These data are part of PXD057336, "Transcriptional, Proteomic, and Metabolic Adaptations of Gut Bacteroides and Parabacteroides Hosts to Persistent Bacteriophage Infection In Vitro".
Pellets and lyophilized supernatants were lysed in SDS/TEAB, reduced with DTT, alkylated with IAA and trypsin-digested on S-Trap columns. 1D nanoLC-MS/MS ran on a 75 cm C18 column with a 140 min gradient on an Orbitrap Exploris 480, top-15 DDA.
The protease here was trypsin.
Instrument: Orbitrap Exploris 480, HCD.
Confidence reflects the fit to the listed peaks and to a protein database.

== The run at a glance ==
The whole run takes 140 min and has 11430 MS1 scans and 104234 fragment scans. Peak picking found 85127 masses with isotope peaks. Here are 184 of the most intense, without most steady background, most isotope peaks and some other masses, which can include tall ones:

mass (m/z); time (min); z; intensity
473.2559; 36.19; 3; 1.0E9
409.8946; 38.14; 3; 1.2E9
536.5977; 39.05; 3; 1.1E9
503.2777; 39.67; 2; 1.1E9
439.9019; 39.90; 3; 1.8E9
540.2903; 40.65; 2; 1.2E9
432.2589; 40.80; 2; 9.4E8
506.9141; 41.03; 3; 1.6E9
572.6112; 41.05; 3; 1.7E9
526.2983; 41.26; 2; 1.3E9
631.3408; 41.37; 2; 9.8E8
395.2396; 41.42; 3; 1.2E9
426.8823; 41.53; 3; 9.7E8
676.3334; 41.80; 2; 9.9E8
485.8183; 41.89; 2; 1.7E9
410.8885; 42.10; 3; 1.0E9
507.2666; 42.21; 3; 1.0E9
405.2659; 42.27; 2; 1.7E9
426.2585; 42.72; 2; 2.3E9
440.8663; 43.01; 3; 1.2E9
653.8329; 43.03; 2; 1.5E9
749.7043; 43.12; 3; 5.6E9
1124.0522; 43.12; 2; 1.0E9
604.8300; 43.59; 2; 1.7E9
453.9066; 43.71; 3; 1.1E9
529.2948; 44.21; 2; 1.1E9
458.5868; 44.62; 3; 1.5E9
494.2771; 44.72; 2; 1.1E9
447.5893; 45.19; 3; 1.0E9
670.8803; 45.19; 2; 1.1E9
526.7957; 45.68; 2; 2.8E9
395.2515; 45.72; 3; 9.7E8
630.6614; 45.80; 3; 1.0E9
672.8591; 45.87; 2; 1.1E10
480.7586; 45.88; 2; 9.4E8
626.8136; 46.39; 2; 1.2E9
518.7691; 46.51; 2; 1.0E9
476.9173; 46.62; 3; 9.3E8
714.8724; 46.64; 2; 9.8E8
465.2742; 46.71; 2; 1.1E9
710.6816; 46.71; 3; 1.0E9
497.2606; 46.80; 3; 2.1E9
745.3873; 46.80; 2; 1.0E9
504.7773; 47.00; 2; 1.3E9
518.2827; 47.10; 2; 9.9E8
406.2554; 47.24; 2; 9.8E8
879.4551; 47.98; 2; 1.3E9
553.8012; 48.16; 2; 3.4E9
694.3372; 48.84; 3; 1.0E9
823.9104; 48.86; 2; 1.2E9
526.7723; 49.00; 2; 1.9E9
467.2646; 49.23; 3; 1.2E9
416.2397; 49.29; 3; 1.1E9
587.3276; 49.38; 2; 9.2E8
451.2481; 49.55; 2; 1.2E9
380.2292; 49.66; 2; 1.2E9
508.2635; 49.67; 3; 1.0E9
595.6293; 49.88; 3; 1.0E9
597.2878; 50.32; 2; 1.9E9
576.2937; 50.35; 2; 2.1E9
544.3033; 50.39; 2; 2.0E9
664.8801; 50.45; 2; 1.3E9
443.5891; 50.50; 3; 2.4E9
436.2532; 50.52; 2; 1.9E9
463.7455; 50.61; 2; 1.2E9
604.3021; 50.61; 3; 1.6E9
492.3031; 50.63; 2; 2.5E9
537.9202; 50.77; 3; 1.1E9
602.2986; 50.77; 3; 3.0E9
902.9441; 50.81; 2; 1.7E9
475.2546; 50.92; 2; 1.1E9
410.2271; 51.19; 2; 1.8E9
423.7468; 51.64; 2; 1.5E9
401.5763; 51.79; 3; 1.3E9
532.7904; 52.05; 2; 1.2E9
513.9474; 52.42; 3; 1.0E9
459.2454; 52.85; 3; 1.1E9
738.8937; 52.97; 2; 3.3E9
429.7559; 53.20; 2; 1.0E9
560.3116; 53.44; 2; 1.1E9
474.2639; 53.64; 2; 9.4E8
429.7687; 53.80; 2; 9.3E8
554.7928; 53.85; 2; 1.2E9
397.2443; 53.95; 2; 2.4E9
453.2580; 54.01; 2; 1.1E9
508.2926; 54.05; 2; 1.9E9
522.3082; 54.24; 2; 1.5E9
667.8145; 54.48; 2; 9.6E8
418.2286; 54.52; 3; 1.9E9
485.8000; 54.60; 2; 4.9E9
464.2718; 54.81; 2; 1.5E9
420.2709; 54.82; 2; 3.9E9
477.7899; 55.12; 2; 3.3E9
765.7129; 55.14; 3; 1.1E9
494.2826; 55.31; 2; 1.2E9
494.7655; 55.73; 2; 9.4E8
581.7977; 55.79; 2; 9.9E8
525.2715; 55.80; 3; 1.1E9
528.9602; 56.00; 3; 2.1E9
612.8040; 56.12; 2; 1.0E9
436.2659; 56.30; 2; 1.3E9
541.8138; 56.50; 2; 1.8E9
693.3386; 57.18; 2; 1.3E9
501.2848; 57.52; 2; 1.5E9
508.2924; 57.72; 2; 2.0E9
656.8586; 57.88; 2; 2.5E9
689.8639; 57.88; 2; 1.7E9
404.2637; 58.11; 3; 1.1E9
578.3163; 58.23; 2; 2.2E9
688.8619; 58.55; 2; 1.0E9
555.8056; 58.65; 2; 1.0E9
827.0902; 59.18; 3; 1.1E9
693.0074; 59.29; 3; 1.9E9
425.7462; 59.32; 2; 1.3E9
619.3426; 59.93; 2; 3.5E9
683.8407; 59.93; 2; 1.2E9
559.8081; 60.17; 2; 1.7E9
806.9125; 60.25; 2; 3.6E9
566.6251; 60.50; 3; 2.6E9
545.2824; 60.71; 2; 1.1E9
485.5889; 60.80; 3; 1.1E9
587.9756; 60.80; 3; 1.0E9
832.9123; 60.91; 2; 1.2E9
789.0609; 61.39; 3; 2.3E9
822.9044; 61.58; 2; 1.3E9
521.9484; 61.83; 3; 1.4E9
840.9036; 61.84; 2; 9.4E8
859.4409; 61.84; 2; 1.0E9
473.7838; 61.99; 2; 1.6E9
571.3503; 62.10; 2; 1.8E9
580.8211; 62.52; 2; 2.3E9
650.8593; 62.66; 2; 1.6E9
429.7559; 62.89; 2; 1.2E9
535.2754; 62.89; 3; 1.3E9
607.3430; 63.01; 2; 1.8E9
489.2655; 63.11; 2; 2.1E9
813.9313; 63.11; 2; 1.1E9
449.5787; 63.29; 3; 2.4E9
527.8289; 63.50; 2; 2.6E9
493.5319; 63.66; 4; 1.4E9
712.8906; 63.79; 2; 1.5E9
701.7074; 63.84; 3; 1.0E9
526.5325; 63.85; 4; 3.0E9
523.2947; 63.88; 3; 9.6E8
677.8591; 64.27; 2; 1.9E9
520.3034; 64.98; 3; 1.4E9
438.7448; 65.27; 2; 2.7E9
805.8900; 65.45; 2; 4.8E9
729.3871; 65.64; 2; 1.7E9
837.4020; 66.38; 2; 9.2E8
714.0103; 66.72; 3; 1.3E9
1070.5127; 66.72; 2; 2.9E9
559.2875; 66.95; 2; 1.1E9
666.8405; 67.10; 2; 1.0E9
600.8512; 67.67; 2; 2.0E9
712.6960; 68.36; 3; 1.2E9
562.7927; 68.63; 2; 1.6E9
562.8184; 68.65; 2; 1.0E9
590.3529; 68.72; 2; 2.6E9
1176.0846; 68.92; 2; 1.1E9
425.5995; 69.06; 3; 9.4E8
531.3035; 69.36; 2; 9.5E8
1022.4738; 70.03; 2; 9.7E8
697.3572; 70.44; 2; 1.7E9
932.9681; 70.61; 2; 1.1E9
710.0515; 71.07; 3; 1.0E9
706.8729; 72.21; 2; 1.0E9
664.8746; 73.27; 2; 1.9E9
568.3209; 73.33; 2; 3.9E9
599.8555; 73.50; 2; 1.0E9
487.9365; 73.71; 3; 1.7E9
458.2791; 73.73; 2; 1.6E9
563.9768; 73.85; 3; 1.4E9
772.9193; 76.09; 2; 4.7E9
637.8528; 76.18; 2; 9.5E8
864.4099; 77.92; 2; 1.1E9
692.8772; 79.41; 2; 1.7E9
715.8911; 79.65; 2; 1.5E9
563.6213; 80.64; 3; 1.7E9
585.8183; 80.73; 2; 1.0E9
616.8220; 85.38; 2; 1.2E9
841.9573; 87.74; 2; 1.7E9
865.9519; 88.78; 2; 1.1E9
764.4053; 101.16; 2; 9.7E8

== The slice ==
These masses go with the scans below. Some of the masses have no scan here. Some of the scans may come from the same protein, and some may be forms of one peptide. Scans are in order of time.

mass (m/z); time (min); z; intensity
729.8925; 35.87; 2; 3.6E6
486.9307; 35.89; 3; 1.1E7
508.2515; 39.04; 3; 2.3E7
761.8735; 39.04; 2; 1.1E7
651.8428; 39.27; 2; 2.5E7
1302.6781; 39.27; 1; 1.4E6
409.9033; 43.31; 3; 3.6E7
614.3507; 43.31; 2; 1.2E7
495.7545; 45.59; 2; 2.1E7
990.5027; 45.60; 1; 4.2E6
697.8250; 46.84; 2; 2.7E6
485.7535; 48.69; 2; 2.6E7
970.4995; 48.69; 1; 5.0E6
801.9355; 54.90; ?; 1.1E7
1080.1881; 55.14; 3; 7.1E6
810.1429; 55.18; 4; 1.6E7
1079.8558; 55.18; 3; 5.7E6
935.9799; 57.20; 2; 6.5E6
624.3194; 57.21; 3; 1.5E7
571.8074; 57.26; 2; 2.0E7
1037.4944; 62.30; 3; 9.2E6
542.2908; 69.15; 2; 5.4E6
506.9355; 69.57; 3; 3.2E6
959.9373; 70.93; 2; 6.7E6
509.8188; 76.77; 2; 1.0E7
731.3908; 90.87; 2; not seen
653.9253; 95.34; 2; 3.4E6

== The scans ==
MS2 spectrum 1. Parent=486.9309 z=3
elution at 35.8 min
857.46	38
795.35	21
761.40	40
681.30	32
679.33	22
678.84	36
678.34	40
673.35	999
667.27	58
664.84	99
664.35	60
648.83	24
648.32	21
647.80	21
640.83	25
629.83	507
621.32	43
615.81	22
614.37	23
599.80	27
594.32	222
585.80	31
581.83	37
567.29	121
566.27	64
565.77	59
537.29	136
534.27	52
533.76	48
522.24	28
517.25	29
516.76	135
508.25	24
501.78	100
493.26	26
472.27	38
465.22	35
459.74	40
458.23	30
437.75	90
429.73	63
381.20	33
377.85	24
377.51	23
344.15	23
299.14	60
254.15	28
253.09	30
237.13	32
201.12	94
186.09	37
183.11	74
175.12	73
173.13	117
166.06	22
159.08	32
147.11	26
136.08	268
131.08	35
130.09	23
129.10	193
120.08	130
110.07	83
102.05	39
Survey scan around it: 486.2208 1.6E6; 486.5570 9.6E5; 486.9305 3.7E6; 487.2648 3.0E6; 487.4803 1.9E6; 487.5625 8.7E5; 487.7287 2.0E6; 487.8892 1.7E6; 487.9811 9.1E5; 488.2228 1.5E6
Fragment matches: 175.12 = y1 +R | 437.75 = y8^2 | 501.78 = y9^2 +Q | 537.29 = y10^2 +A | 594.32 = y11^2 +N | 629.83 = y12^2 +A | 673.35 = y13^2 +S | 201.12 = b2 +IS | 857.46 = y8-NH3 | 493.26 = y9-NH3^2 | 585.80 = y11-NH3^2 | 621.32 = y12-NH3^2 | 664.35 = y13-H2O^2 | 664.84 = y13-NH3^2 | 183.11 = b2-H2O | 254.15 = b3-H2O | 567.29 = b6-H2O | 173.13 = a2 | 131.08 = int(SA-CO) | 159.08 = int(SA) | 186.09 = int(AN) | 344.15 = int(SANA)
Ranked matches:
* ISANAQGSQITGRR [secure]
Source protein: DUF3857 domain-containing protein (DWX27_19230, A0AAQ0LK35, Bacteroides intestinalis)

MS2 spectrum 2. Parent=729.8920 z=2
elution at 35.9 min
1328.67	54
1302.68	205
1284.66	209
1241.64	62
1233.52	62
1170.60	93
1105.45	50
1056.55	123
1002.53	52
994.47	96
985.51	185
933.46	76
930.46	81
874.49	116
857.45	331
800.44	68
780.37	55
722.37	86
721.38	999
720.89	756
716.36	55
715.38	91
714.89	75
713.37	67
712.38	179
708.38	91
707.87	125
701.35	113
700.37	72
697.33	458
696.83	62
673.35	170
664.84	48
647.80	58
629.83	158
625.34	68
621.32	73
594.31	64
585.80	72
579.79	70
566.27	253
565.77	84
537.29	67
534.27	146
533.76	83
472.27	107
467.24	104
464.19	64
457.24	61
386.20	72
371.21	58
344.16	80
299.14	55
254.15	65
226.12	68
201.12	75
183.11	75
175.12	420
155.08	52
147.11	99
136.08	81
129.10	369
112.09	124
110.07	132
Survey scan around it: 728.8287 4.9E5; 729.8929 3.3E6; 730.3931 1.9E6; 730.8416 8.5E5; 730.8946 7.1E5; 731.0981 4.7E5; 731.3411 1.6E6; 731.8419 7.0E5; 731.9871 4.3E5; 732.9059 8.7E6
Same neutral mass as scan 1, in a different charge state and at about the same time. Shared peaks include that scan's b2, y1, y10^2, y11^2, y12^2 and y13^2.
Fragment matches: 175.12 = y1 +R | 874.49 = y8 | 1002.53 = y9 +Q | 537.29 = y10^2 +A | 594.31 = y11^2 +N | 629.83 = y12^2 +A | 673.35 = y13^2 +S | 201.12 = b2 +IS | 386.20 = b4 +AN | 457.24 = b5 +A | 1284.66 = b13 | 371.21 = y3-NH3 | 472.27 = y4-NH3 | 800.44 = y7-NH3 | 857.45 = y8-NH3 | 985.51 = y9-NH3 | 1056.55 = y10-NH3 | 1170.60 = y11-NH3 | 585.80 = y11-NH3^2 | 1241.64 = y12-NH3 | 621.32 = y12-NH3^2 | 1328.67 = y13-NH3 | 664.84 = y13-NH3^2 | 183.11 = b2-H2O | 254.15 = b3-H2O | 720.89 = precursor-H2O^2 | 721.38 = precursor-NH3^2 | 344.16 = int(SANA) | 112.09 = R-NH3 immonium
Ranked matches:
* ISANAQGSQITGRR [secure]
Source protein: DUF3857 domain-containing protein (DWX27_19230, A0AAQ0LK35, Bacteroides intestinalis)

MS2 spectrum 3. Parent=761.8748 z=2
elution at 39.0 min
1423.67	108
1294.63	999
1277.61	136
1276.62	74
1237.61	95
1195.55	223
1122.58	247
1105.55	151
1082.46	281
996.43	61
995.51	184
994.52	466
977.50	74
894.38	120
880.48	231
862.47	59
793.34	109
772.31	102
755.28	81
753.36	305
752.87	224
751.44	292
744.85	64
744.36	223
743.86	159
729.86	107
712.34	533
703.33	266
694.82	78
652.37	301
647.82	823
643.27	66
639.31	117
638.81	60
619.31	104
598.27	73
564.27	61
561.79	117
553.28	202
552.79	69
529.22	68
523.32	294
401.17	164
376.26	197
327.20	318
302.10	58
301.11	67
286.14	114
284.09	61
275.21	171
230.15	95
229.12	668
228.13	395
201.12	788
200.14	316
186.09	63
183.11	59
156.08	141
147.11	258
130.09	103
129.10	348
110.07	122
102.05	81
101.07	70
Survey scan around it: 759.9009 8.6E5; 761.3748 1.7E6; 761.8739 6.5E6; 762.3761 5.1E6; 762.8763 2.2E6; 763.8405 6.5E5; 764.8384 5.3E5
Fragment matches: 147.11 = y1 +K | 275.21 = y2 +K | 376.26 = y3 +T | 523.32 = y4 +F | 652.37 = y5 +E | 751.44 = y6 +V | 880.48 = y7 +E | 994.52 = y8 +N | 1122.58 = y9 +Q | 561.79 = y9^2 | 1237.61 = y10 +D | 619.31 = y10^2 | 1294.63 = y11 +G | 647.82 = y11^2 | 1423.67 = y12 +E | 712.34 = y12^2 | 229.12 = b2 +VE | 286.14 = b3 +G | 401.17 = b4 +D | 529.22 = b5 +Q | 643.27 = b6 +N | 772.31 = b7 +E | 129.10 = y1-H2O | 130.09 = y1-NH3 | 862.47 = y7-H2O | 977.50 = y8-NH3 | 1105.55 = y9-NH3 | 552.79 = y9-H2O^2 | 553.28 = y9-NH3^2 | 1276.62 = y11-H2O | 1277.61 = y11-NH3 | 638.81 = y11-H2O^2 | 639.31 = y11-NH3^2 | 703.33 = y12-H2O^2 | 755.28 = b7-NH3 | 201.12 = a2 | 752.87 = precursor-H2O^2 | 753.36 = precursor-NH3^2 | 230.15 = int(TK) | 284.09 = int(EGD-H2O) | 301.11 = int(GDQ) | 302.10 = int(EGD) | 101.07 = Q immonium | 102.05 = E immonium
Ranked matches:
* VEGDQNEVEFTKK [secure]
Source protein: Beta-galactosidase (DWZ32_08075, A0AB37MEQ9, Bacteroides intestinalis)

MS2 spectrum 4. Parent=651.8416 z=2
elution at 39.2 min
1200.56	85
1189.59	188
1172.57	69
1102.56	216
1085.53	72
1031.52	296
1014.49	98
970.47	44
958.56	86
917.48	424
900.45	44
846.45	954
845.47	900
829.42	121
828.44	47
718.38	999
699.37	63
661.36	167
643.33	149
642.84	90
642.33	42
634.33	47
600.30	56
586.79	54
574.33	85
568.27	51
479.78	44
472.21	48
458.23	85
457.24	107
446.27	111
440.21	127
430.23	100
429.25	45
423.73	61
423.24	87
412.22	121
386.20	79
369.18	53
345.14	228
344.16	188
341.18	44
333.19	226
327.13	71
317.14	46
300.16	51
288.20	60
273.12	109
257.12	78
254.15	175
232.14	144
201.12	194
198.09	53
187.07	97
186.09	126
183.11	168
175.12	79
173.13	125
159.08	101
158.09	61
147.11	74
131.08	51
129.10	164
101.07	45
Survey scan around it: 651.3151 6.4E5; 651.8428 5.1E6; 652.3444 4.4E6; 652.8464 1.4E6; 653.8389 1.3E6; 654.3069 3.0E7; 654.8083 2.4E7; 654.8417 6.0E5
Against scan 2, the neutral mass is about 156.10 Da lighter. The peaks in common include that scan's b2, b4, b5 and y1. Moved by the same mass: that scan's y8 to 718.38 (y7 here).
Fragment matches: 175.12 = y1 +R | 232.14 = y2 +G | 333.19 = y3 +T | 446.27 = y4 +I | 574.33 = y5 +Q | 661.36 = y6 +S | 718.38 = y7 +G | 846.45 = y8 +Q | 917.48 = y9 +A | 1031.52 = y10 +N | 1102.56 = y11 +A | 1189.59 = y12 +S | 201.12 = b2 +IS | 386.20 = b4 +AN | 457.24 = b5 +A | 158.09 = y1-NH3 | 429.25 = y4-NH3 | 829.42 = y8-NH3 | 900.45 = y9-NH3 | 1014.49 = y10-NH3 | 1085.53 = y11-NH3 | 1172.57 = y12-NH3 | 586.79 = y12-NH3^2 | 183.11 = b2-H2O | 254.15 = b3-H2O | 369.18 = b4-NH3 | 440.21 = b5-NH3 | 568.27 = b6-NH3 | 173.13 = a2 | 642.84 = precursor-H2O^2 | 643.33 = precursor-NH3^2 | 131.08 = int(SA-CO) | 159.08 = int(SA) | 186.09 = int(AN) | 257.12 = int(ANA) | 273.12 = int(SAN) | 344.16 = int(SANA) | 430.23 = int(SQIT) | 101.07 = Q immonium
Ranked matches:
* ISANAQGSQITGR [secure]
Source protein: DUF3857 domain-containing protein (DWX27_19230, A0AAQ0LK35, Bacteroides intestinalis)

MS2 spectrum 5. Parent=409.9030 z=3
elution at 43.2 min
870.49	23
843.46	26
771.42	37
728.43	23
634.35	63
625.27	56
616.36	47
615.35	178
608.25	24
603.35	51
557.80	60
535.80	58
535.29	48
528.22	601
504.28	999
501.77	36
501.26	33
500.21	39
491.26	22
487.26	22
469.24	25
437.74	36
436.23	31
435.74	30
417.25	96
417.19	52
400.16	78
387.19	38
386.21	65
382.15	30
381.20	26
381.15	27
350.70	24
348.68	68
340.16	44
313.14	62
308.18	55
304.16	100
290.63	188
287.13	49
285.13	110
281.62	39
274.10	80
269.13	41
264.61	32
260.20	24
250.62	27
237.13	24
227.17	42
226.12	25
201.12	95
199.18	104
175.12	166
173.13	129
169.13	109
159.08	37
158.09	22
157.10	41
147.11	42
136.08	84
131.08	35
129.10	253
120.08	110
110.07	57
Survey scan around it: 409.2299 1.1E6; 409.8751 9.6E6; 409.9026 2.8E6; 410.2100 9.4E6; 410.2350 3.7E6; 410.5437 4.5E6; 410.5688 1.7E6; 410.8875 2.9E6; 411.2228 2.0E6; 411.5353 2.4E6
Fragment matches: 147.11 = y1 +K | 615.35 = y5 | 308.18 = y5^2 | 728.43 = y6 +I | 843.46 = y7 +D | 501.26 = y9^2 +SA | 557.80 = y10^2 +L | 227.17 = b2 +IL | 129.10 = y1-H2O | 199.18 = a2 | 501.77 = y9^2 isotope
Ranked matches:
* ILSADIPENKK [probable]
Source protein: DUF3857 domain-containing protein (DWX27_19230, A0AAQ0LK35, Bacteroides intestinalis)
Likely also present: FHDQPVSIER (3+, m/z 409.88): 175.12 = y1 | 285.13 = b2 | 304.16 = y2 | 400.16 = b3 | 417.25 = y3 | 504.28 = y4 | 528.22 = b4 | 603.35 = y5 | 625.27 = b5

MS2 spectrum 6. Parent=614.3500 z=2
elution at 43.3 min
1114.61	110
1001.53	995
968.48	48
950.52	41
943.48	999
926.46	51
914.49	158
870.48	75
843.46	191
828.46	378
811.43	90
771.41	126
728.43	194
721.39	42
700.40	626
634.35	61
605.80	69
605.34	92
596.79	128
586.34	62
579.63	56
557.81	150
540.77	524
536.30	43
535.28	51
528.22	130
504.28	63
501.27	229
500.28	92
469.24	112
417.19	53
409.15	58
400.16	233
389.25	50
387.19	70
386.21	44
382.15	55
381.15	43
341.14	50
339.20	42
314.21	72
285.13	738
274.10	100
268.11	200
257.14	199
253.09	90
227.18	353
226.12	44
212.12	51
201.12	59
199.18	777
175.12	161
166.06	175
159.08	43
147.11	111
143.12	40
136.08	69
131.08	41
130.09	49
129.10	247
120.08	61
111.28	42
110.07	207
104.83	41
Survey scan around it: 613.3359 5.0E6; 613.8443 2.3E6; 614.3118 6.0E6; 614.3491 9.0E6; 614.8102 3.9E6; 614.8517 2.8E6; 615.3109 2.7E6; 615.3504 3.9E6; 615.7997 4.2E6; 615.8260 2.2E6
The same neutral mass as scan 5, in a different charge state and at about the same time. Shared peaks include that scan's b2, y1, y6, y7, y9^2 and y10^2.
Fragment matches: 147.11 = y1 +K | 389.25 = y3 +NK | 728.43 = y6 +IPE | 843.46 = y7 +D | 914.49 = y8 +A | 1001.53 = y9 +S | 501.27 = y9^2 | 1114.61 = y10 +L | 557.81 = y10^2 | 227.18 = b2 +IL | 314.21 = b3 +S | 129.10 = y1-H2O | 130.09 = y1-NH3 | 500.28 = y4-H2O | 199.18 = a2 | 274.10 = int(SAD) | 341.14 = int(PEN) | 387.19 = int(LSAD) | 469.24 = int(PENK)
Ranked matches:
* ILSADIPENKK [secure]
Source protein: DUF3857 domain-containing protein (DWX27_19230, A0AAQ0LK35, Bacteroides intestinalis)
Likely also present: FHDQPVSIER (2+, m/z 614.31): 175.12 = y1 | 285.13 = b2 | 400.16 = b3 | 504.28 = y4 | 528.22 = b4 | 700.40 = y6 | 828.46 = y7 | 943.48 = y8

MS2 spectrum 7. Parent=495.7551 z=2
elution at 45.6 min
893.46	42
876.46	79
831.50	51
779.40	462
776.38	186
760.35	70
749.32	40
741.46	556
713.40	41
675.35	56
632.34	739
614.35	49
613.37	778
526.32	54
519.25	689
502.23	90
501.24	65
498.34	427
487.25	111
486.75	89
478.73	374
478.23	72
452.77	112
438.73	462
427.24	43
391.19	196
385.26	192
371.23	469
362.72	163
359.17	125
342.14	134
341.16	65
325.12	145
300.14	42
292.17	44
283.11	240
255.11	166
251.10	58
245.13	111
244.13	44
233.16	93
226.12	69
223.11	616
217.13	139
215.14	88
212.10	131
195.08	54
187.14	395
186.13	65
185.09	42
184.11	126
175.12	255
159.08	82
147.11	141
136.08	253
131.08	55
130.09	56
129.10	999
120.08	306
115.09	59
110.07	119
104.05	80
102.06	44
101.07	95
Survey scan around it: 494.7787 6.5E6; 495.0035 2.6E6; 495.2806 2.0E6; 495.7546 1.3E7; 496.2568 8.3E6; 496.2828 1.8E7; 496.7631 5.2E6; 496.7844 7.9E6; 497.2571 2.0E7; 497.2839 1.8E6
Fragment matches: 175.12 = y1 +R | 391.19 = y3 +SE | 519.25 = y4 +Q | 632.34 = y5 +I | 779.40 = y6 +F | 876.46 = y7 +P | 438.73 = y7^2 | 212.10 = b2 +NP | 359.17 = b3 +F | 501.24 = y4-H2O | 502.23 = y4-NH3 | 195.08 = b2-NH3 | 341.16 = b3-H2O | 342.14 = b3-NH3 | 184.11 = a2 | 486.75 = precursor-H2O^2 | 101.07 = Q immonium | 102.06 = E immonium | 120.08 = F immonium
Ranked matches:
* NPFIQSER [secure]
Source protein: DUF3857 domain-containing protein (DWX27_19230, A0AAQ0LK35, Bacteroides intestinalis)
Likely also present: SYKDLPLR (2+, m/z 496.28): 251.10 = b2 | 385.26 = y3 | 498.34 = y4 | 613.37 = y5 | 741.46 = y6

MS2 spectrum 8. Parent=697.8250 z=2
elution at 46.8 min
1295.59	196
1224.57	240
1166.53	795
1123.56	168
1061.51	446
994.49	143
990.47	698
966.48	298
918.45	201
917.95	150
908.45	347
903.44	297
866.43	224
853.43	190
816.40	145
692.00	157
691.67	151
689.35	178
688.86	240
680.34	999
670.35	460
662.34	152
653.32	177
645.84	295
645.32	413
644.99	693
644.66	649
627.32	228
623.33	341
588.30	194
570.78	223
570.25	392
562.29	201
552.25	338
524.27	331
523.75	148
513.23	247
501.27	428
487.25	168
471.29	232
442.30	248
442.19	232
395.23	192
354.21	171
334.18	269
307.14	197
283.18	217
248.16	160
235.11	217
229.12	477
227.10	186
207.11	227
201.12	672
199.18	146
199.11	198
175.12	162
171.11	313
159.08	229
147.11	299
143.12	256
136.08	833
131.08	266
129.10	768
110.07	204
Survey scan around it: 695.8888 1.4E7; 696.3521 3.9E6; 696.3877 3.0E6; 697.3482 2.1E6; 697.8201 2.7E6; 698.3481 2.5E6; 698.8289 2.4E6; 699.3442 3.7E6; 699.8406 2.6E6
Against scan 3, the neutral mass is about 128.10 Da lighter. Shared peaks include that scan's b2 and y1. Shifted by that mass: that scan's y3 to 248.16 (y2 here), y4 to 395.23 (y3 here), y5 to 524.27 (y4 here), y8 to 866.43 (y7 here), y9 to 994.49 (y8 here).
Fragment matches: 147.11 = y1 +K | 248.16 = y2 +T | 395.23 = y3 +F | 524.27 = y4 +E | 866.43 = y7 +NEV | 994.49 = y8 +Q | 1166.53 = y10 +GD | 229.12 = b2 +VE | 129.10 = y1-H2O | 201.12 = a2
Ranked matches:
* VEGDQNEVEFTK [secure]
Source protein: Beta-galactosidase (DWZ32_08075, A0AB37MEQ9, Bacteroides intestinalis)

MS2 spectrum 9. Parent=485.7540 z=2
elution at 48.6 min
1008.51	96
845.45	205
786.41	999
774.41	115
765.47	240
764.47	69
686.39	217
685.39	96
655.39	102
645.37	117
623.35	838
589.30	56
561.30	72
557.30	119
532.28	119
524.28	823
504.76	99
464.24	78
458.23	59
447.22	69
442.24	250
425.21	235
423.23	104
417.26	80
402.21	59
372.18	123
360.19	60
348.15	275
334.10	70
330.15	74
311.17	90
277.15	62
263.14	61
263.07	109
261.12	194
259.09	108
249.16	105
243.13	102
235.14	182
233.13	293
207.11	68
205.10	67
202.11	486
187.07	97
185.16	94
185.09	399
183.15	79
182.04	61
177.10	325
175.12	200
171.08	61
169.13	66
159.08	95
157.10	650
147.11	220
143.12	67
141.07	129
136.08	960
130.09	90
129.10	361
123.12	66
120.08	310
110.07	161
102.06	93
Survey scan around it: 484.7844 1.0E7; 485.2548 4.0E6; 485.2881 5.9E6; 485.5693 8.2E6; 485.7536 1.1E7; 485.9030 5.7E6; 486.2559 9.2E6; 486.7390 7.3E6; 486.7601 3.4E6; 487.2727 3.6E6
Fragment matches: 175.12 = y1 +R | 425.21 = y3 +SY | 524.28 = y4 +V | 623.35 = y5 +V | 786.41 = y6 +Y | 442.24 = y7^2 +P | 185.09 = b2 +SP | 348.15 = b3 +Y | 447.22 = b4 +V | 330.15 = b3-H2O | 157.10 = a2 | 233.13 = int(PY-CO) | 235.14 = int(YV-CO) | 261.12 = int(PY) | 263.14 = int(YV) | 360.19 = int(PYV) | 136.08 = Y immonium
Ranked matches:
* SPYVVSYR [secure]
Source protein: Beta-galactosidase (DWZ32_08075, A0AB37MEQ9, Bacteroides intestinalis)
Likely also present: ADM[+15.9949]LYAEIDRNK (3+, m/z 485.57): 147.11 = y1 | 187.07 = b2 | 334.10 = b3 | 417.26 = y3 | 532.28 = y4 | 645.37 = y5 | 774.41 = y6 | 845.45 = y7 | 1008.51 = y8

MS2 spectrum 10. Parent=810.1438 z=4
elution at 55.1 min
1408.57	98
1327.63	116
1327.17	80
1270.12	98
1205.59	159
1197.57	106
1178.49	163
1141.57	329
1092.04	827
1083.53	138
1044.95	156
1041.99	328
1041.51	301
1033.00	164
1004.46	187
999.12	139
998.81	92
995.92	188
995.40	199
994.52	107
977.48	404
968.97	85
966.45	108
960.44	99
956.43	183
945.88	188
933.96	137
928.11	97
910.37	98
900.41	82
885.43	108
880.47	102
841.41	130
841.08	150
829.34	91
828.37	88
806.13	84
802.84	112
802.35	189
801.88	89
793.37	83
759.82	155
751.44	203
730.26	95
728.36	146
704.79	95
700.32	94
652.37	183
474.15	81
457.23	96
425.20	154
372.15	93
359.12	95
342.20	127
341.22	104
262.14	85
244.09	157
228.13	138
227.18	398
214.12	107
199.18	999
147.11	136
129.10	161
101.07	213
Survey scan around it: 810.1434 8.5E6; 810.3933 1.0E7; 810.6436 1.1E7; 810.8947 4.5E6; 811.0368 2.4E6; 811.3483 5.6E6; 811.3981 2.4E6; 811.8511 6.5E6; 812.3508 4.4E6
Relative to scan 3, this peptide measures about 1714.81 Da heavier. Shared peaks include that scan's y1, y5, y6, y7 and y8.
Fragment matches: 147.11 = y1 +K | 652.37 = y5 | 751.44 = y6 +V | 880.47 = y7 +E | 994.52 = y8 +N | 933.96 = y16^2 | 977.48 = y17^2 +S | 1041.51 = y18^2 +Q | 1092.04 = y19^2 +T | 728.36 = y19^3 | 1141.57 = y20^2 +V | 1205.59 = y21^2 +Q | 1004.46 = y26^3 | 227.18 = b2 +LL | 342.20 = b3 +D | 457.23 = b4 +D | 700.32 = b6 +QD | 828.37 = b7 +Q | 956.43 = b8 +Q | 129.10 = y1-H2O | 968.97 = y17-NH3^2 | 1033.00 = y18-NH3^2 | 1083.53 = y19-NH3^2 | 199.18 = a2 | 228.13 = int(QV) | 244.09 = int(DQ) | 359.12 = int(DDQ) | 372.15 = int(QDQ) | 474.15 = int(DDQD) | 101.07 = Q immonium
Ranked matches:
* LLDDQDQQVTQSSTRVEGDQNEVEFTKK [secure]
Source protein: Beta-galactosidase (DWZ32_08075, A0AB37MEQ9, Bacteroides intestinalis)

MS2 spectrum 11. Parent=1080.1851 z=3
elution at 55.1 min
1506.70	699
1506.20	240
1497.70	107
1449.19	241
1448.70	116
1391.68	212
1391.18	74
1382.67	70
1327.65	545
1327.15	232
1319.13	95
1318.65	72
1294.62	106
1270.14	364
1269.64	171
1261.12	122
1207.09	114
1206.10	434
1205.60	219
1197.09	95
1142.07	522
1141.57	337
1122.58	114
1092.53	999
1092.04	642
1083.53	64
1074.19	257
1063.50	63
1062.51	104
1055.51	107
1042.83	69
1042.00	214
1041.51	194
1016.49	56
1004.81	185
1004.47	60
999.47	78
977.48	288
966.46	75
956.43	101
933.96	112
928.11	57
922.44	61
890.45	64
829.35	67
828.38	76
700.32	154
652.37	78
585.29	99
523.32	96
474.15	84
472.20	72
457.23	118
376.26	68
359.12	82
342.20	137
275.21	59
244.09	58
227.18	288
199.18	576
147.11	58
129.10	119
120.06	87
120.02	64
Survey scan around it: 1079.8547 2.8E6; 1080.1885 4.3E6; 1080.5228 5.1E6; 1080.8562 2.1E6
Fragment matches: 147.11 = y1 +K | 275.21 = y2 +K | 376.26 = y3 +T | 523.32 = y4 +F | 652.37 = y5 +E | 1122.58 = y9 | 1294.62 = y11 +GD | 890.45 = y15^2 | 933.96 = y16^2 +S | 977.48 = y17^2 +S | 1041.51 = y18^2 +Q | 1092.04 = y19^2 +T | 1141.57 = y20^2 +V | 1205.60 = y21^2 +Q | 1269.64 = y22^2 +Q | 1327.15 = y23^2 +D | 1391.18 = y24^2 +Q | 1448.70 = y25^2 +D | 1506.20 = y26^2 +D | 1004.47 = y26^3 | 227.18 = b2 +LL | 342.20 = b3 +D | 457.23 = b4 +D | 585.29 = b5 +Q | 700.32 = b6 +D | 828.38 = b7 +Q | 956.43 = b8 +Q | 1055.51 = b9 +V | 129.10 = y1-H2O | 1083.53 = y19-NH3^2 | 1197.09 = y21-NH3^2 | 1261.12 = y22-NH3^2 | 1318.65 = y23-NH3^2 | 1382.67 = y24-NH3^2 | 1497.70 = y26-NH3^2 | 199.18 = a2 | 1074.19 = precursor-NH3^3 | 244.09 = int(DQ) | 359.12 = int(DDQ) | 472.20 = int(LDDQ) | 474.15 = int(DDQD) | 1004.81 = y26^3 isotope | 1142.07 = y20^2 isotope | 1206.10 = y21^2 isotope | 1270.14 = y22^2 isotope | 1327.65 = y23^2 isotope | 1391.68 = y24^2 isotope | 1449.19 = y25^2 isotope | 1506.70 = y26^2 isotope
Ranked matches:
* LLDDQDQQVTQSSTRVEGDQNEVEFTKK via the M+1 peak [probable]
Source protein: Beta-galactosidase (DWZ32_08075, A0AB37MEQ9, Bacteroides intestinalis)

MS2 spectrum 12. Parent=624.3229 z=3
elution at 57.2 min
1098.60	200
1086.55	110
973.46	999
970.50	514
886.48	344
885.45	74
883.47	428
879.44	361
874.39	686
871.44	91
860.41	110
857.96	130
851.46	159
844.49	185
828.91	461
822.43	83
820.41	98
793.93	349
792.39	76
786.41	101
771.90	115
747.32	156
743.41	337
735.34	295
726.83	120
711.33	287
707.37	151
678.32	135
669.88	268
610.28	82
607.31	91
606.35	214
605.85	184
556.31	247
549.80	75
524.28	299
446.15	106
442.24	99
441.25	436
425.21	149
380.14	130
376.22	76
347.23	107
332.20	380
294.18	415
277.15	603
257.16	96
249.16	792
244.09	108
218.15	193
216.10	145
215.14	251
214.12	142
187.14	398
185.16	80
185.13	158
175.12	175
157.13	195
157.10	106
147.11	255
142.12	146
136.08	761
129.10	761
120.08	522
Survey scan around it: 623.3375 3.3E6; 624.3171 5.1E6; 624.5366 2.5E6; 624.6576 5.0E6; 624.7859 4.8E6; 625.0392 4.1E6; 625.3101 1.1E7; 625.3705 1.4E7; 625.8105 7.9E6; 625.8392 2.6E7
Against scan 9, this peptide measures about 900.45 Da heavier. Recurring here: scan 9's y1, y3, y4, y6 and y7^2.
Fragment matches: 175.12 = y1 +R | 425.21 = y3 +SY | 524.28 = y4 +V | 786.41 = y6 +YV | 883.47 = y7 +P | 442.24 = y7^2 | 970.50 = y8 +S | 1098.60 = y9 +K | 549.80 = y9^2 | 606.35 = y10^2 +I | 707.37 = y12^2 +SD | 771.90 = y13^2 +E | 828.91 = y14^2 +N | 879.44 = y15^2 +T | 215.14 = b2 +LT | 820.41 = y14-NH3^2 | 187.14 = a2 | 446.15 = int(NESD) | 136.08 = Y immonium
Ranked matches:
* LTNESDIKSPYVVSYR [secure]
Source protein: Beta-galactosidase (DWZ32_08075, A0AB37MEQ9, Bacteroides intestinalis)
Likely also present: YLVYTNYDAK (2+, m/z 625.31): 147.11 = y1 | 218.15 = y2 | 277.15 = b2 | 376.22 = b3 | 610.28 = y5 | 711.33 = y6 | 874.39 = y7 | 973.46 = y8 | 1086.55 = y9

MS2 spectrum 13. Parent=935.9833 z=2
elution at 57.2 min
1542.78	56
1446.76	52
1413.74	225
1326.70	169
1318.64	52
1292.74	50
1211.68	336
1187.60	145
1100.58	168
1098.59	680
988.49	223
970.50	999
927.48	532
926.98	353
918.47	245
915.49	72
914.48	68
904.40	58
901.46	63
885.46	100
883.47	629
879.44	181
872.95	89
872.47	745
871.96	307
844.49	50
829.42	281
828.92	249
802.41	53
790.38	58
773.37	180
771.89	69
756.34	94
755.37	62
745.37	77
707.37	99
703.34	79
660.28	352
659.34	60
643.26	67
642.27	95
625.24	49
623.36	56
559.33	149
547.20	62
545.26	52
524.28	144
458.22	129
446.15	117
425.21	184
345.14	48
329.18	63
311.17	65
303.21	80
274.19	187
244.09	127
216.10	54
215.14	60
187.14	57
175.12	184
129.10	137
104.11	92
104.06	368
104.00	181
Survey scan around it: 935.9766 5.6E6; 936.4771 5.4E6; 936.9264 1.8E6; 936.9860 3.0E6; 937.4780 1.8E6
The same neutral mass as scan 12, in a different charge state and at about the same time. Shared peaks include scan 12's y4, y7, y8, y9, y12^2, y13^2, y14^2 and y15^2.
Fragment matches: 175.12 = y1 +R | 425.21 = y3 +SY | 524.28 = y4 +V | 623.36 = y5 +V | 883.47 = y7 +PY | 970.50 = y8 +S | 1098.59 = y9 +K | 1211.68 = y10 +I | 1326.70 = y11 +D | 1413.74 = y12 +S | 707.37 = y12^2 | 1542.78 = y13 +E | 771.89 = y13^2 | 828.92 = y14^2 +N | 879.44 = y15^2 +T | 215.14 = b2 +LT | 329.18 = b3 +N | 458.22 = b4 +E | 545.26 = b5 +S | 660.28 = b6 +D | 773.37 = b7 +I | 901.46 = b8 +K | 988.49 = b9 +S | 1446.76 = b13 | 311.17 = b3-H2O | 642.27 = b6-H2O | 643.26 = b6-NH3 | 756.34 = b7-NH3 | 187.14 = a2 | 745.37 = a7 | 926.98 = precursor-H2O^2 | 216.10 = int(TN) | 244.09 = int(NE) | 345.14 = int(TNE) | 446.15 = int(NESD) | 829.42 = y14^2 isotope | 927.48 = precursor-H2O^2 isotope
Ranked matches:
* LTNESDIKSPYVVSYR [secure]
Source protein: Beta-galactosidase (DWZ32_08075, A0AB37MEQ9, Bacteroides intestinalis)

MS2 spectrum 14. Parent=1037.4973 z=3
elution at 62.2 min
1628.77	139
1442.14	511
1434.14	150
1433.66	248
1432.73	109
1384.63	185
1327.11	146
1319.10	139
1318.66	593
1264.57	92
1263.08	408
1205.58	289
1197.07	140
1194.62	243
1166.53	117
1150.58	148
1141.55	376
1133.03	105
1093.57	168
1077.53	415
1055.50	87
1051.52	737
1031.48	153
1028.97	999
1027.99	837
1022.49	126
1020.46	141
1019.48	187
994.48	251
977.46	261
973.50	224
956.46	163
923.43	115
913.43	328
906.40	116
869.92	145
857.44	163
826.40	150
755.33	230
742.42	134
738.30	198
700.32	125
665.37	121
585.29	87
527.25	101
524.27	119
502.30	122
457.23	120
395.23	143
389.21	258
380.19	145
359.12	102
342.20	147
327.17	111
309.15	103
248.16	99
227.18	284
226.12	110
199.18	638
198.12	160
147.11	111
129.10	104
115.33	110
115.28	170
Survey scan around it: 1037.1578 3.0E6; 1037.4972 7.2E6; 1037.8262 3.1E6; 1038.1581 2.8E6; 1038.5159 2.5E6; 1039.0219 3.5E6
Fragment matches: 147.11 = y1 +K | 248.16 = y2 +T | 395.23 = y3 +F | 524.27 = y4 +E | 994.48 = y8 | 1166.53 = y10 +GD | 826.40 = y14^2 | 869.92 = y15^2 +S | 913.43 = y16^2 +S | 977.46 = y17^2 +Q | 1027.99 = y18^2 +T | 1077.53 = y19^2 +V | 1141.55 = y20^2 +Q | 1205.58 = y21^2 +Q | 1263.08 = y22^2 +D | 1327.11 = y23^2 +Q | 1384.63 = y24^2 +D | 923.43 = y24^3 | 1442.14 = y25^2 +D | 227.18 = b2 +LL | 342.20 = b3 +D | 457.23 = b4 +D | 585.29 = b5 +Q | 700.32 = b6 +D | 1055.50 = b9 +QQV | 129.10 = y1-H2O | 1019.48 = y18-NH3^2 | 1133.03 = y20-NH3^2 | 1197.07 = y21-NH3^2 | 199.18 = a2 | 1031.48 = precursor-NH3^3 | 359.12 = int(DDQ)
Ranked matches:
* LLDDQDQQVTQSSTRVEGDQNEVEFTK via the M+1 peak [secure]
Source protein: Beta-galactosidase (DWZ32_08075, A0AB37MEQ9, Bacteroides intestinalis)

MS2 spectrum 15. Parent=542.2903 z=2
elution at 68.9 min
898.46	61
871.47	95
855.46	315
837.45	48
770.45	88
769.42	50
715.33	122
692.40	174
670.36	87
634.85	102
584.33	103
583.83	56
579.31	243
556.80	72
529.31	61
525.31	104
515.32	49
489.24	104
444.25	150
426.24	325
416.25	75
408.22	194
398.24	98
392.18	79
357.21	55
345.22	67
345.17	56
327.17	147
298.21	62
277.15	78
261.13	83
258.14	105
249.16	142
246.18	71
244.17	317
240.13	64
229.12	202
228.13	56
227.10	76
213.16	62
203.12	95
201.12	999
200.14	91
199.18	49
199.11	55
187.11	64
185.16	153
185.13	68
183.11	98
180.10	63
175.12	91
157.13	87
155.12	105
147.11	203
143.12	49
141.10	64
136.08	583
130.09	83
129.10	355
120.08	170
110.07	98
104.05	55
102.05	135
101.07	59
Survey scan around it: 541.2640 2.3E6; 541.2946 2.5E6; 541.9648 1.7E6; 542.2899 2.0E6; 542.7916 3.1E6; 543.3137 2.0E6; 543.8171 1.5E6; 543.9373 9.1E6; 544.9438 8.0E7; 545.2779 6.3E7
Fragment matches: 147.11 = y1 +K | 244.17 = y2 +P | 345.22 = y3 +T | 416.25 = y4 +A | 579.31 = y5 +Y | 692.40 = y6 +L | 855.46 = y7 +Y | 229.12 = b2 +DI | 392.18 = b3 +Y | 129.10 = y1-H2O | 130.09 = y1-NH3 | 398.24 = y4-H2O | 837.45 = y7-H2O | 201.12 = a2 | 199.11 = int(TP) | 249.16 = int(IY-CO) | 277.15 = int(IY) | 136.08 = Y immonium
Ranked matches:
* DIYLYATPK [secure]
Source protein: Beta-galactosidase (DWZ32_08075, A0AB37MEQ9, Bacteroides intestinalis)

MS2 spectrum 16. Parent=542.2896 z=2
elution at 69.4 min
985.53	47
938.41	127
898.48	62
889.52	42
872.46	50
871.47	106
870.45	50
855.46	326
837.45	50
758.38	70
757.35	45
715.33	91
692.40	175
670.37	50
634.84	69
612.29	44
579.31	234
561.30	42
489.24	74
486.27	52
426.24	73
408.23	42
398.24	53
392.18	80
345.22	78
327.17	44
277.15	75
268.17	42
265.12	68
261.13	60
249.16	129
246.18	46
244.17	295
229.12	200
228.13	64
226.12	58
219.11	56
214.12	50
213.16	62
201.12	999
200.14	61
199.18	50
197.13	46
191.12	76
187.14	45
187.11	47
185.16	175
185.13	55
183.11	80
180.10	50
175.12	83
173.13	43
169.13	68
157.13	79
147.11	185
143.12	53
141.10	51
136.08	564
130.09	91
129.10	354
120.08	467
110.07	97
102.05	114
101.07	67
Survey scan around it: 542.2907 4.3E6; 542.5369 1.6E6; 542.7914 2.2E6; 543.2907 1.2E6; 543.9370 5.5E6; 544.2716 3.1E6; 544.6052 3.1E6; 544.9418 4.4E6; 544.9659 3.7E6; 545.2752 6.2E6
The same precursor as scan 15 and at about the same time. Shared peaks include scan 15's b2, b3, y1, y2, y3, y5, y6 and y7.
Fragment matches: 147.11 = y1 +K | 244.17 = y2 +P | 345.22 = y3 +T | 579.31 = y5 +YA | 692.40 = y6 +L | 855.46 = y7 +Y | 229.12 = b2 +DI | 392.18 = b3 +Y | 129.10 = y1-H2O | 130.09 = y1-NH3 | 398.24 = y4-H2O | 561.30 = y5-H2O | 837.45 = y7-H2O | 201.12 = a2 | 249.16 = int(IY-CO) | 277.15 = int(IY) | 136.08 = Y immonium
Ranked matches:
* DIYLYATPK [secure]
Source protein: Beta-galactosidase (DWZ32_08075, A0AB37MEQ9, Bacteroides intestinalis)

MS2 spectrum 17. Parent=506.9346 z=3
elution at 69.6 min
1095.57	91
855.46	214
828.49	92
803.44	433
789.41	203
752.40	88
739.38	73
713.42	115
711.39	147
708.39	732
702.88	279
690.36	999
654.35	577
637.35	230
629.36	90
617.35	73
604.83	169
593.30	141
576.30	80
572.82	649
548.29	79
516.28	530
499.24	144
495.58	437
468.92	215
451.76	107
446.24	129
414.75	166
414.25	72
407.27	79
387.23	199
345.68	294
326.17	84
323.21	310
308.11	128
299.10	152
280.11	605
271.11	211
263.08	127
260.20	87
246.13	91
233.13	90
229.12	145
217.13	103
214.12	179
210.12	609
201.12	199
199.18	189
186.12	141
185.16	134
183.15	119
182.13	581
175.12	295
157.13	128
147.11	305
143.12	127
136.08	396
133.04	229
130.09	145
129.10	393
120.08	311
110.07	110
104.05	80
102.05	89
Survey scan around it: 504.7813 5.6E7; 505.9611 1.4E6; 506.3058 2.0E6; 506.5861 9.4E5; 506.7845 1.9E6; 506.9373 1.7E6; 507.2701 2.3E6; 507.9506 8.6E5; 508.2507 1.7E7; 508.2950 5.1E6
Fragment matches: 175.12 = y1 +R | 387.23 = y6^2 | 451.76 = y7^2 +E | 516.28 = y8^2 +E | 572.82 = y9^2 +I | 654.35 = y10^2 +Y | 702.88 = y11^2 +P | 468.92 = y11^3 | 102.05 = E immonium | 136.08 = Y immonium
Ranked matches:
* NPYIEEIRELSR [secure]
Source protein: DUF3857 domain-containing protein (DWX27_19230, A0AAQ0LK35, Bacteroides intestinalis)

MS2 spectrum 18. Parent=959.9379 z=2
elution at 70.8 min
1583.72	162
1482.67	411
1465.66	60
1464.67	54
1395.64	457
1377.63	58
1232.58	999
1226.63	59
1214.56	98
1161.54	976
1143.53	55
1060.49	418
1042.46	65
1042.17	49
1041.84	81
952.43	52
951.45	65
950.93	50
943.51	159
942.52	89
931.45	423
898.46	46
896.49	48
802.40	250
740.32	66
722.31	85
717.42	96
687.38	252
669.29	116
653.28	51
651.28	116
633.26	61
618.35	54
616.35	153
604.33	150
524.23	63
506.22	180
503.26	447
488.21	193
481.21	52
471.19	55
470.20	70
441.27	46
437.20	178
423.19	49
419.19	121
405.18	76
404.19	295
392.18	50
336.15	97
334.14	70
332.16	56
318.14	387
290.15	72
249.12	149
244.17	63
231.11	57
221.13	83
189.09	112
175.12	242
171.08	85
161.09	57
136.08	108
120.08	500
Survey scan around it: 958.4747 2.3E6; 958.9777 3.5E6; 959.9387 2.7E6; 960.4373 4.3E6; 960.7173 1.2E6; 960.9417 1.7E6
Fragment matches: 175.12 = y1 +R | 290.15 = y2 +D | 404.19 = y3 +N | 503.26 = y4 +V | 616.35 = y5 +I | 687.38 = y6 +A | 802.40 = y7 +D | 931.45 = y8 +E | 1060.49 = y9 +E | 1161.54 = y10 +T | 1232.58 = y11 +A | 1395.64 = y12 +Y | 1482.67 = y13 +S | 1583.72 = y14 +T | 189.09 = b2 +ST | 336.15 = b3 +F | 437.20 = b4 +T | 524.23 = b5 +S | 1143.53 = y10-H2O | 1214.56 = y11-H2O | 1377.63 = y12-H2O | 1464.67 = y13-H2O | 171.08 = b2-H2O | 318.14 = b3-H2O | 419.19 = b4-H2O | 506.22 = b5-H2O | 669.29 = b6-H2O | 740.32 = b7-H2O | 161.09 = a2 | 950.93 = precursor-H2O^2 | 221.13 = int(TF-CO) | 231.11 = int(TF-H2O) | 249.12 = int(TF) | 423.19 = int(TSYA) | 120.08 = F immonium | 136.08 = Y immonium | 1465.66 = y13-H2O isotope
Ranked matches:
* STFTSYATEEDAIVNDR [secure]
Source protein: Beta-galactosidase (DWZ32_08075, A0AB37MEQ9, Bacteroides intestinalis)

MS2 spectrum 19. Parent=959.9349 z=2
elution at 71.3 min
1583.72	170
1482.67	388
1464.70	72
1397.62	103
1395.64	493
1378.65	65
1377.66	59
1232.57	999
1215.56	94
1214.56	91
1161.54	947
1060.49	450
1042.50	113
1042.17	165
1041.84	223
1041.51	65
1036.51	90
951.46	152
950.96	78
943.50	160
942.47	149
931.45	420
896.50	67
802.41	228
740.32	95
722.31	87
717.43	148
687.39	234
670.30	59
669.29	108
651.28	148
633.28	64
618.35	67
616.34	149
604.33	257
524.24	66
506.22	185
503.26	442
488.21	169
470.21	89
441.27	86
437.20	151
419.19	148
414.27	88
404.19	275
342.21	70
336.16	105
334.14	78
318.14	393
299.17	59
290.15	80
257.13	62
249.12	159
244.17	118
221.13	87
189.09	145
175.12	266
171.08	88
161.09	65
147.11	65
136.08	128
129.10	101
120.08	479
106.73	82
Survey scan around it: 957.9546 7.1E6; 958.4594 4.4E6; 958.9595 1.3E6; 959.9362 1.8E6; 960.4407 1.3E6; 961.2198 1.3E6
The same precursor as scan 18 and at about the same time. Recurring here: that scan's y7, y8, y9, y10, y11, y12, y13 and y14.
Fragment matches: 175.12 = y1 +R | 290.15 = y2 +D | 404.19 = y3 +N | 503.26 = y4 +V | 616.34 = y5 +I | 802.41 = y7 +DA | 931.45 = y8 +E | 1060.49 = y9 +E | 1161.54 = y10 +T | 1232.57 = y11 +A | 1395.64 = y12 +Y | 1482.67 = y13 +S | 1583.72 = y14 +T | 189.09 = b2 +ST | 336.16 = b3 +F | 437.20 = b4 +T | 524.24 = b5 +S | 1214.56 = y11-H2O | 1215.56 = y11-NH3 | 171.08 = b2-H2O | 318.14 = b3-H2O | 419.19 = b4-H2O | 506.22 = b5-H2O | 669.29 = b6-H2O | 740.32 = b7-H2O | 161.09 = a2 | 221.13 = int(TF-CO) | 249.12 = int(TF) | 120.08 = F immonium | 136.08 = Y immonium
Ranked matches:
* STFTSYATEEDAIVNDR [secure]
Source protein: Beta-galactosidase (DWZ32_08075, A0AB37MEQ9, Bacteroides intestinalis)

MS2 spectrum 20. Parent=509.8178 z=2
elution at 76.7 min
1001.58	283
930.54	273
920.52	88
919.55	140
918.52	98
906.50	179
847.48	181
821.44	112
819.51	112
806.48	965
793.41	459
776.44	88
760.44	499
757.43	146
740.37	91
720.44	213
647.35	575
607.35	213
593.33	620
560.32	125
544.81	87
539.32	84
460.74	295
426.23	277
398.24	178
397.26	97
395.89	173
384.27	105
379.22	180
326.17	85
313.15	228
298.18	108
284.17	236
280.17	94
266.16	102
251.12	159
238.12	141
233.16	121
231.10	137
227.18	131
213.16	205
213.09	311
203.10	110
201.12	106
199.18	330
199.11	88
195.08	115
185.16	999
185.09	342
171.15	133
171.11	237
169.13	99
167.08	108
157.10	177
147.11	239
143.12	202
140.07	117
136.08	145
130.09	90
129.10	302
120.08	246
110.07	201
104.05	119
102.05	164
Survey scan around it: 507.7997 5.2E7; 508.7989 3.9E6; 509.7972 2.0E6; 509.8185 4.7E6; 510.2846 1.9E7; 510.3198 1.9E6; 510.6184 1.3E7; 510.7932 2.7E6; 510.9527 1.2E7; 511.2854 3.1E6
Fragment matches: 147.11 = y1 +K | 806.48 = y7 | 919.55 = y8 +I | 213.16 = b2 +VI | 129.10 = y1-H2O | 130.09 = y1-NH3 | 185.16 = a2 | 120.08 = F immonium
Ranked matches:
* VIGTFQLLK [probable]
Source protein: DUF3857 domain-containing protein (DWX27_19230, A0AAQ0LK35, Bacteroides intestinalis)
Likely also present: ETLPSAGIISYLHK (3+, m/z 510.28): 231.10 = b2 | 284.17 = y2 | 397.26 = y3 | 560.32 = y4 | 647.35 = y5 | 760.44 = y6 | 930.54 = y8 | 1001.58 = y9

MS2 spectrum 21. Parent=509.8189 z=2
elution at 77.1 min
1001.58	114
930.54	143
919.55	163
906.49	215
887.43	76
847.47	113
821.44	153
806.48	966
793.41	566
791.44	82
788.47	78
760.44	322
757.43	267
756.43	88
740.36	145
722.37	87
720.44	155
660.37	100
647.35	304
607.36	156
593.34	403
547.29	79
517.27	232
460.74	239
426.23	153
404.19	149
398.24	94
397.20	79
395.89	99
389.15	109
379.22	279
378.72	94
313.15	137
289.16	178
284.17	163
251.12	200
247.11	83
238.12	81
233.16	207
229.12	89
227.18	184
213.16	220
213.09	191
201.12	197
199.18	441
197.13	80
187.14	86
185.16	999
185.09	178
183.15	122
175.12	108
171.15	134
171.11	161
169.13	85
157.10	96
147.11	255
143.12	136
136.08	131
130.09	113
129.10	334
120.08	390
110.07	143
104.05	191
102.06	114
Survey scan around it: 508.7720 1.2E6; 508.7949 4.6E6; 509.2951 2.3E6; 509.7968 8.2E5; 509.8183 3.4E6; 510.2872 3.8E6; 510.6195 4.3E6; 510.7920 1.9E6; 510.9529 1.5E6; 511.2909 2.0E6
The same precursor as scan 20 and at about the same time. The peaks in common include scan 20's b2, y1, y7 and y8.
Fragment matches: 147.11 = y1 +K | 806.48 = y7 | 919.55 = y8 +I | 213.16 = b2 +VI | 129.10 = y1-H2O | 130.09 = y1-NH3 | 788.47 = y7-H2O | 185.16 = a2 | 120.08 = F immonium
Ranked matches:
* VIGTFQLLK [probable]
Source protein: DUF3857 domain-containing protein (DWX27_19230, A0AAQ0LK35, Bacteroides intestinalis)
Likely also present: ETLPSAGIISYLHK (3+, m/z 510.28): 284.17 = y2 | 647.35 = y5 | 760.44 = y6 | 930.54 = y8 | 1001.58 = y9

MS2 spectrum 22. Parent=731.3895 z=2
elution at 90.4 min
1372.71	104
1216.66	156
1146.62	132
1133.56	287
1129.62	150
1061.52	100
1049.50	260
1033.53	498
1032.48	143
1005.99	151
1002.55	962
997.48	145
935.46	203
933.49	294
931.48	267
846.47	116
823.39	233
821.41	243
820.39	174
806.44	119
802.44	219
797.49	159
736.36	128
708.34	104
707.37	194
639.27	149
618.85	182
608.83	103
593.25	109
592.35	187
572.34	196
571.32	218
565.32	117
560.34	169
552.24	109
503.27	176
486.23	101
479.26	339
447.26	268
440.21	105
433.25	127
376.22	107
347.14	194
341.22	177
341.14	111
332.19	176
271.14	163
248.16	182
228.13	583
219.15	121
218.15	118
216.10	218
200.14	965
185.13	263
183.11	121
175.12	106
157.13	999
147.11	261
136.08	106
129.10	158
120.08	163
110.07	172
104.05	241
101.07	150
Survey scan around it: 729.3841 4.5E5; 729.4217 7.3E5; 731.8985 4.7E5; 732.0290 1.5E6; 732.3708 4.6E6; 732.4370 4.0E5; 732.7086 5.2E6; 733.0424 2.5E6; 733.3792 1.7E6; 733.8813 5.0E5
Fragment matches: 147.11 = y1 +K | 572.34 = y5 | 806.44 = y7 +SF | 216.10 = b3 +SAG | 347.14 = b4 +M | 129.10 = y1-H2O | 101.07 = Q immonium | 104.05 = M immonium | 120.08 = F immonium
Ranked matches:
* SAGMLPVSFPSLQK [probable]
Source protein: DUF3857 domain-containing protein (DWX27_19230, A0AAQ0LK35, Bacteroides intestinalis)
Likely also present: AIDDALHSPLLNNNDIFNAK (3+, m/z 732.37): 185.13 = b2 | 218.15 = y2 | 332.19 = y3 | 479.26 = y4 | 592.35 = y5 | 707.37 = y6 | 736.36 = b7 | 821.41 = y7 | 823.39 = b8 | 935.46 = y8 | 1033.53 = b10 | 1049.50 = y9 | 1146.62 = b11

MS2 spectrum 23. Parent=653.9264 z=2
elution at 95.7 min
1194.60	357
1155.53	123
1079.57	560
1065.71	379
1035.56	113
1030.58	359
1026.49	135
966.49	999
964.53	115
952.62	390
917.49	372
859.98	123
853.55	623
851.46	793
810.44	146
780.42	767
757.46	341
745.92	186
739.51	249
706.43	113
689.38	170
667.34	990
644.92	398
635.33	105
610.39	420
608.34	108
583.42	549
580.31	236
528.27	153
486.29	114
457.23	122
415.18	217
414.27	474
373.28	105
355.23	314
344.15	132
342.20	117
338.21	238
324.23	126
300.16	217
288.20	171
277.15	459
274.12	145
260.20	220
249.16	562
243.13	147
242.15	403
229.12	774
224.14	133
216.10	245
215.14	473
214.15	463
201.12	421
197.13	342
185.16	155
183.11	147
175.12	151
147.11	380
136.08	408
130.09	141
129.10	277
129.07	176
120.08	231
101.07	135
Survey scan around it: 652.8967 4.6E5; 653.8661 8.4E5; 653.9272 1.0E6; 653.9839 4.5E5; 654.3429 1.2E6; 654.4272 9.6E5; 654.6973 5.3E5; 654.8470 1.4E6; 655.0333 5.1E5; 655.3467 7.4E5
Fragment matches: 147.11 = y1 +K | 260.20 = y2 +I | 373.28 = y3 +L | 583.42 = y5 +PI | 739.51 = y7 +GV | 853.55 = y8 +N | 952.62 = y9 +V | 1065.71 = y10 +L | 242.15 = b2 +QL | 355.23 = b3 +L | 129.10 = y1-H2O | 130.09 = y1-NH3 | 224.14 = b2-H2O | 338.21 = b3-NH3 | 608.34 = b6-NH3 | 706.43 = b7-H2O | 101.07 = a1 | 214.15 = a2 | 644.92 = precursor-H2O^2
Ranked matches:
* QLLVNGVPILIK [secure]
Source protein: Beta-galactosidase (DWZ32_08075, A0AB37MEQ9, Bacteroides intestinalis)
Likely also present: LDLDALSYELR (2+, m/z 654.34): 175.12 = y1 | 229.12 = b2 | 288.20 = y2 | 342.20 = b3 | 457.23 = b4 | 528.27 = b5 | 580.31 = y4 | 667.34 = y5 | 780.42 = y6 | 851.46 = y7 | 966.49 = y8 | 1079.57 = y9 | 1194.60 = y10

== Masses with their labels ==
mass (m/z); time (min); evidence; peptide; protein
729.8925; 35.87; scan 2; ISANAQGSQITGRR; DUF3857 domain-containing protein (A0AAQ0LK35)
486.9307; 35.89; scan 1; ISANAQGSQITGRR; DUF3857 domain-containing protein (A0AAQ0LK35)
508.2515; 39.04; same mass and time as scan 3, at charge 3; VEGDQNEVEFTKK; Beta-galactosidase (A0AB37MEQ9)
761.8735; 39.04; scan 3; VEGDQNEVEFTKK; Beta-galactosidase (A0AB37MEQ9)
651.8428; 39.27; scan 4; ISANAQGSQITGR; DUF3857 domain-containing protein (A0AAQ0LK35)
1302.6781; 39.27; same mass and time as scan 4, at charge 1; ISANAQGSQITGR; DUF3857 domain-containing protein (A0AAQ0LK35)
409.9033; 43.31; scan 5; ILSADIPENKK; DUF3857 domain-containing protein (A0AAQ0LK35)
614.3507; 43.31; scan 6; ILSADIPENKK; DUF3857 domain-containing protein (A0AAQ0LK35)
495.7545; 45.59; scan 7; NPFIQSER; DUF3857 domain-containing protein (A0AAQ0LK35)
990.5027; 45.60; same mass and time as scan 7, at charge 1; NPFIQSER; DUF3857 domain-containing protein (A0AAQ0LK35)
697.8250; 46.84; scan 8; VEGDQNEVEFTK; Beta-galactosidase (A0AB37MEQ9)
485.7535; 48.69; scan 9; SPYVVSYR; Beta-galactosidase (A0AB37MEQ9)
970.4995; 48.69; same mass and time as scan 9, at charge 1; SPYVVSYR; Beta-galactosidase (A0AB37MEQ9)
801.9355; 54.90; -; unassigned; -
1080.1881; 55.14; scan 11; LLDDQDQQVTQSSTRVEGDQNEVEFTKK via the M+1 peak; Beta-galactosidase (A0AB37MEQ9)
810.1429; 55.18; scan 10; LLDDQDQQVTQSSTRVEGDQNEVEFTKK; Beta-galactosidase (A0AB37MEQ9)
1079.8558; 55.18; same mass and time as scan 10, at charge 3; LLDDQDQQVTQSSTRVEGDQNEVEFTKK; Beta-galactosidase (A0AB37MEQ9)
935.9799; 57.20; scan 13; LTNESDIKSPYVVSYR; Beta-galactosidase (A0AB37MEQ9)
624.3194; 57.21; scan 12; LTNESDIKSPYVVSYR; Beta-galactosidase (A0AB37MEQ9)
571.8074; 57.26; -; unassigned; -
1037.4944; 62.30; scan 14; LLDDQDQQVTQSSTRVEGDQNEVEFTK via the M+1 peak; Beta-galactosidase (A0AB37MEQ9)
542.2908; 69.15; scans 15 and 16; DIYLYATPK; Beta-galactosidase (A0AB37MEQ9)
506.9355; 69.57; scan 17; NPYIEEIRELSR; DUF3857 domain-containing protein (A0AAQ0LK35)
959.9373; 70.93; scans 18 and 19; STFTSYATEEDAIVNDR; Beta-galactosidase (A0AB37MEQ9)
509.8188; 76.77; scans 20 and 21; VIGTFQLLK; DUF3857 domain-containing protein (A0AAQ0LK35)
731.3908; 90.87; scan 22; SAGMLPVSFPSLQK; DUF3857 domain-containing protein (A0AAQ0LK35)
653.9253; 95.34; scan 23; QLLVNGVPILIK; Beta-galactosidase (A0AB37MEQ9)

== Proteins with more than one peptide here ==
- Scans 1, 2, 4, 5, 6, 7, 17, 20, 21 and 22: 7 peptides of DUF3857 domain-containing protein (DWX27_19230, A0AAQ0LK35, Bacteroides intestinalis). These scans cover residues 316-327, 337-345, 399-412, 454-464, 480-493 and 573-580 of its 676 residues.
- Scans 3, 8, 9, 10, 11, 12, 13, 14, 15, 16, 18, 19 and 23: 9 peptides of Beta-galactosidase (DWZ32_08075, A0AB37MEQ9, Bacteroides intestinalis). These scans cover residues 42-58, 236-244, 271-314 and 362-373 of its 1071 residues.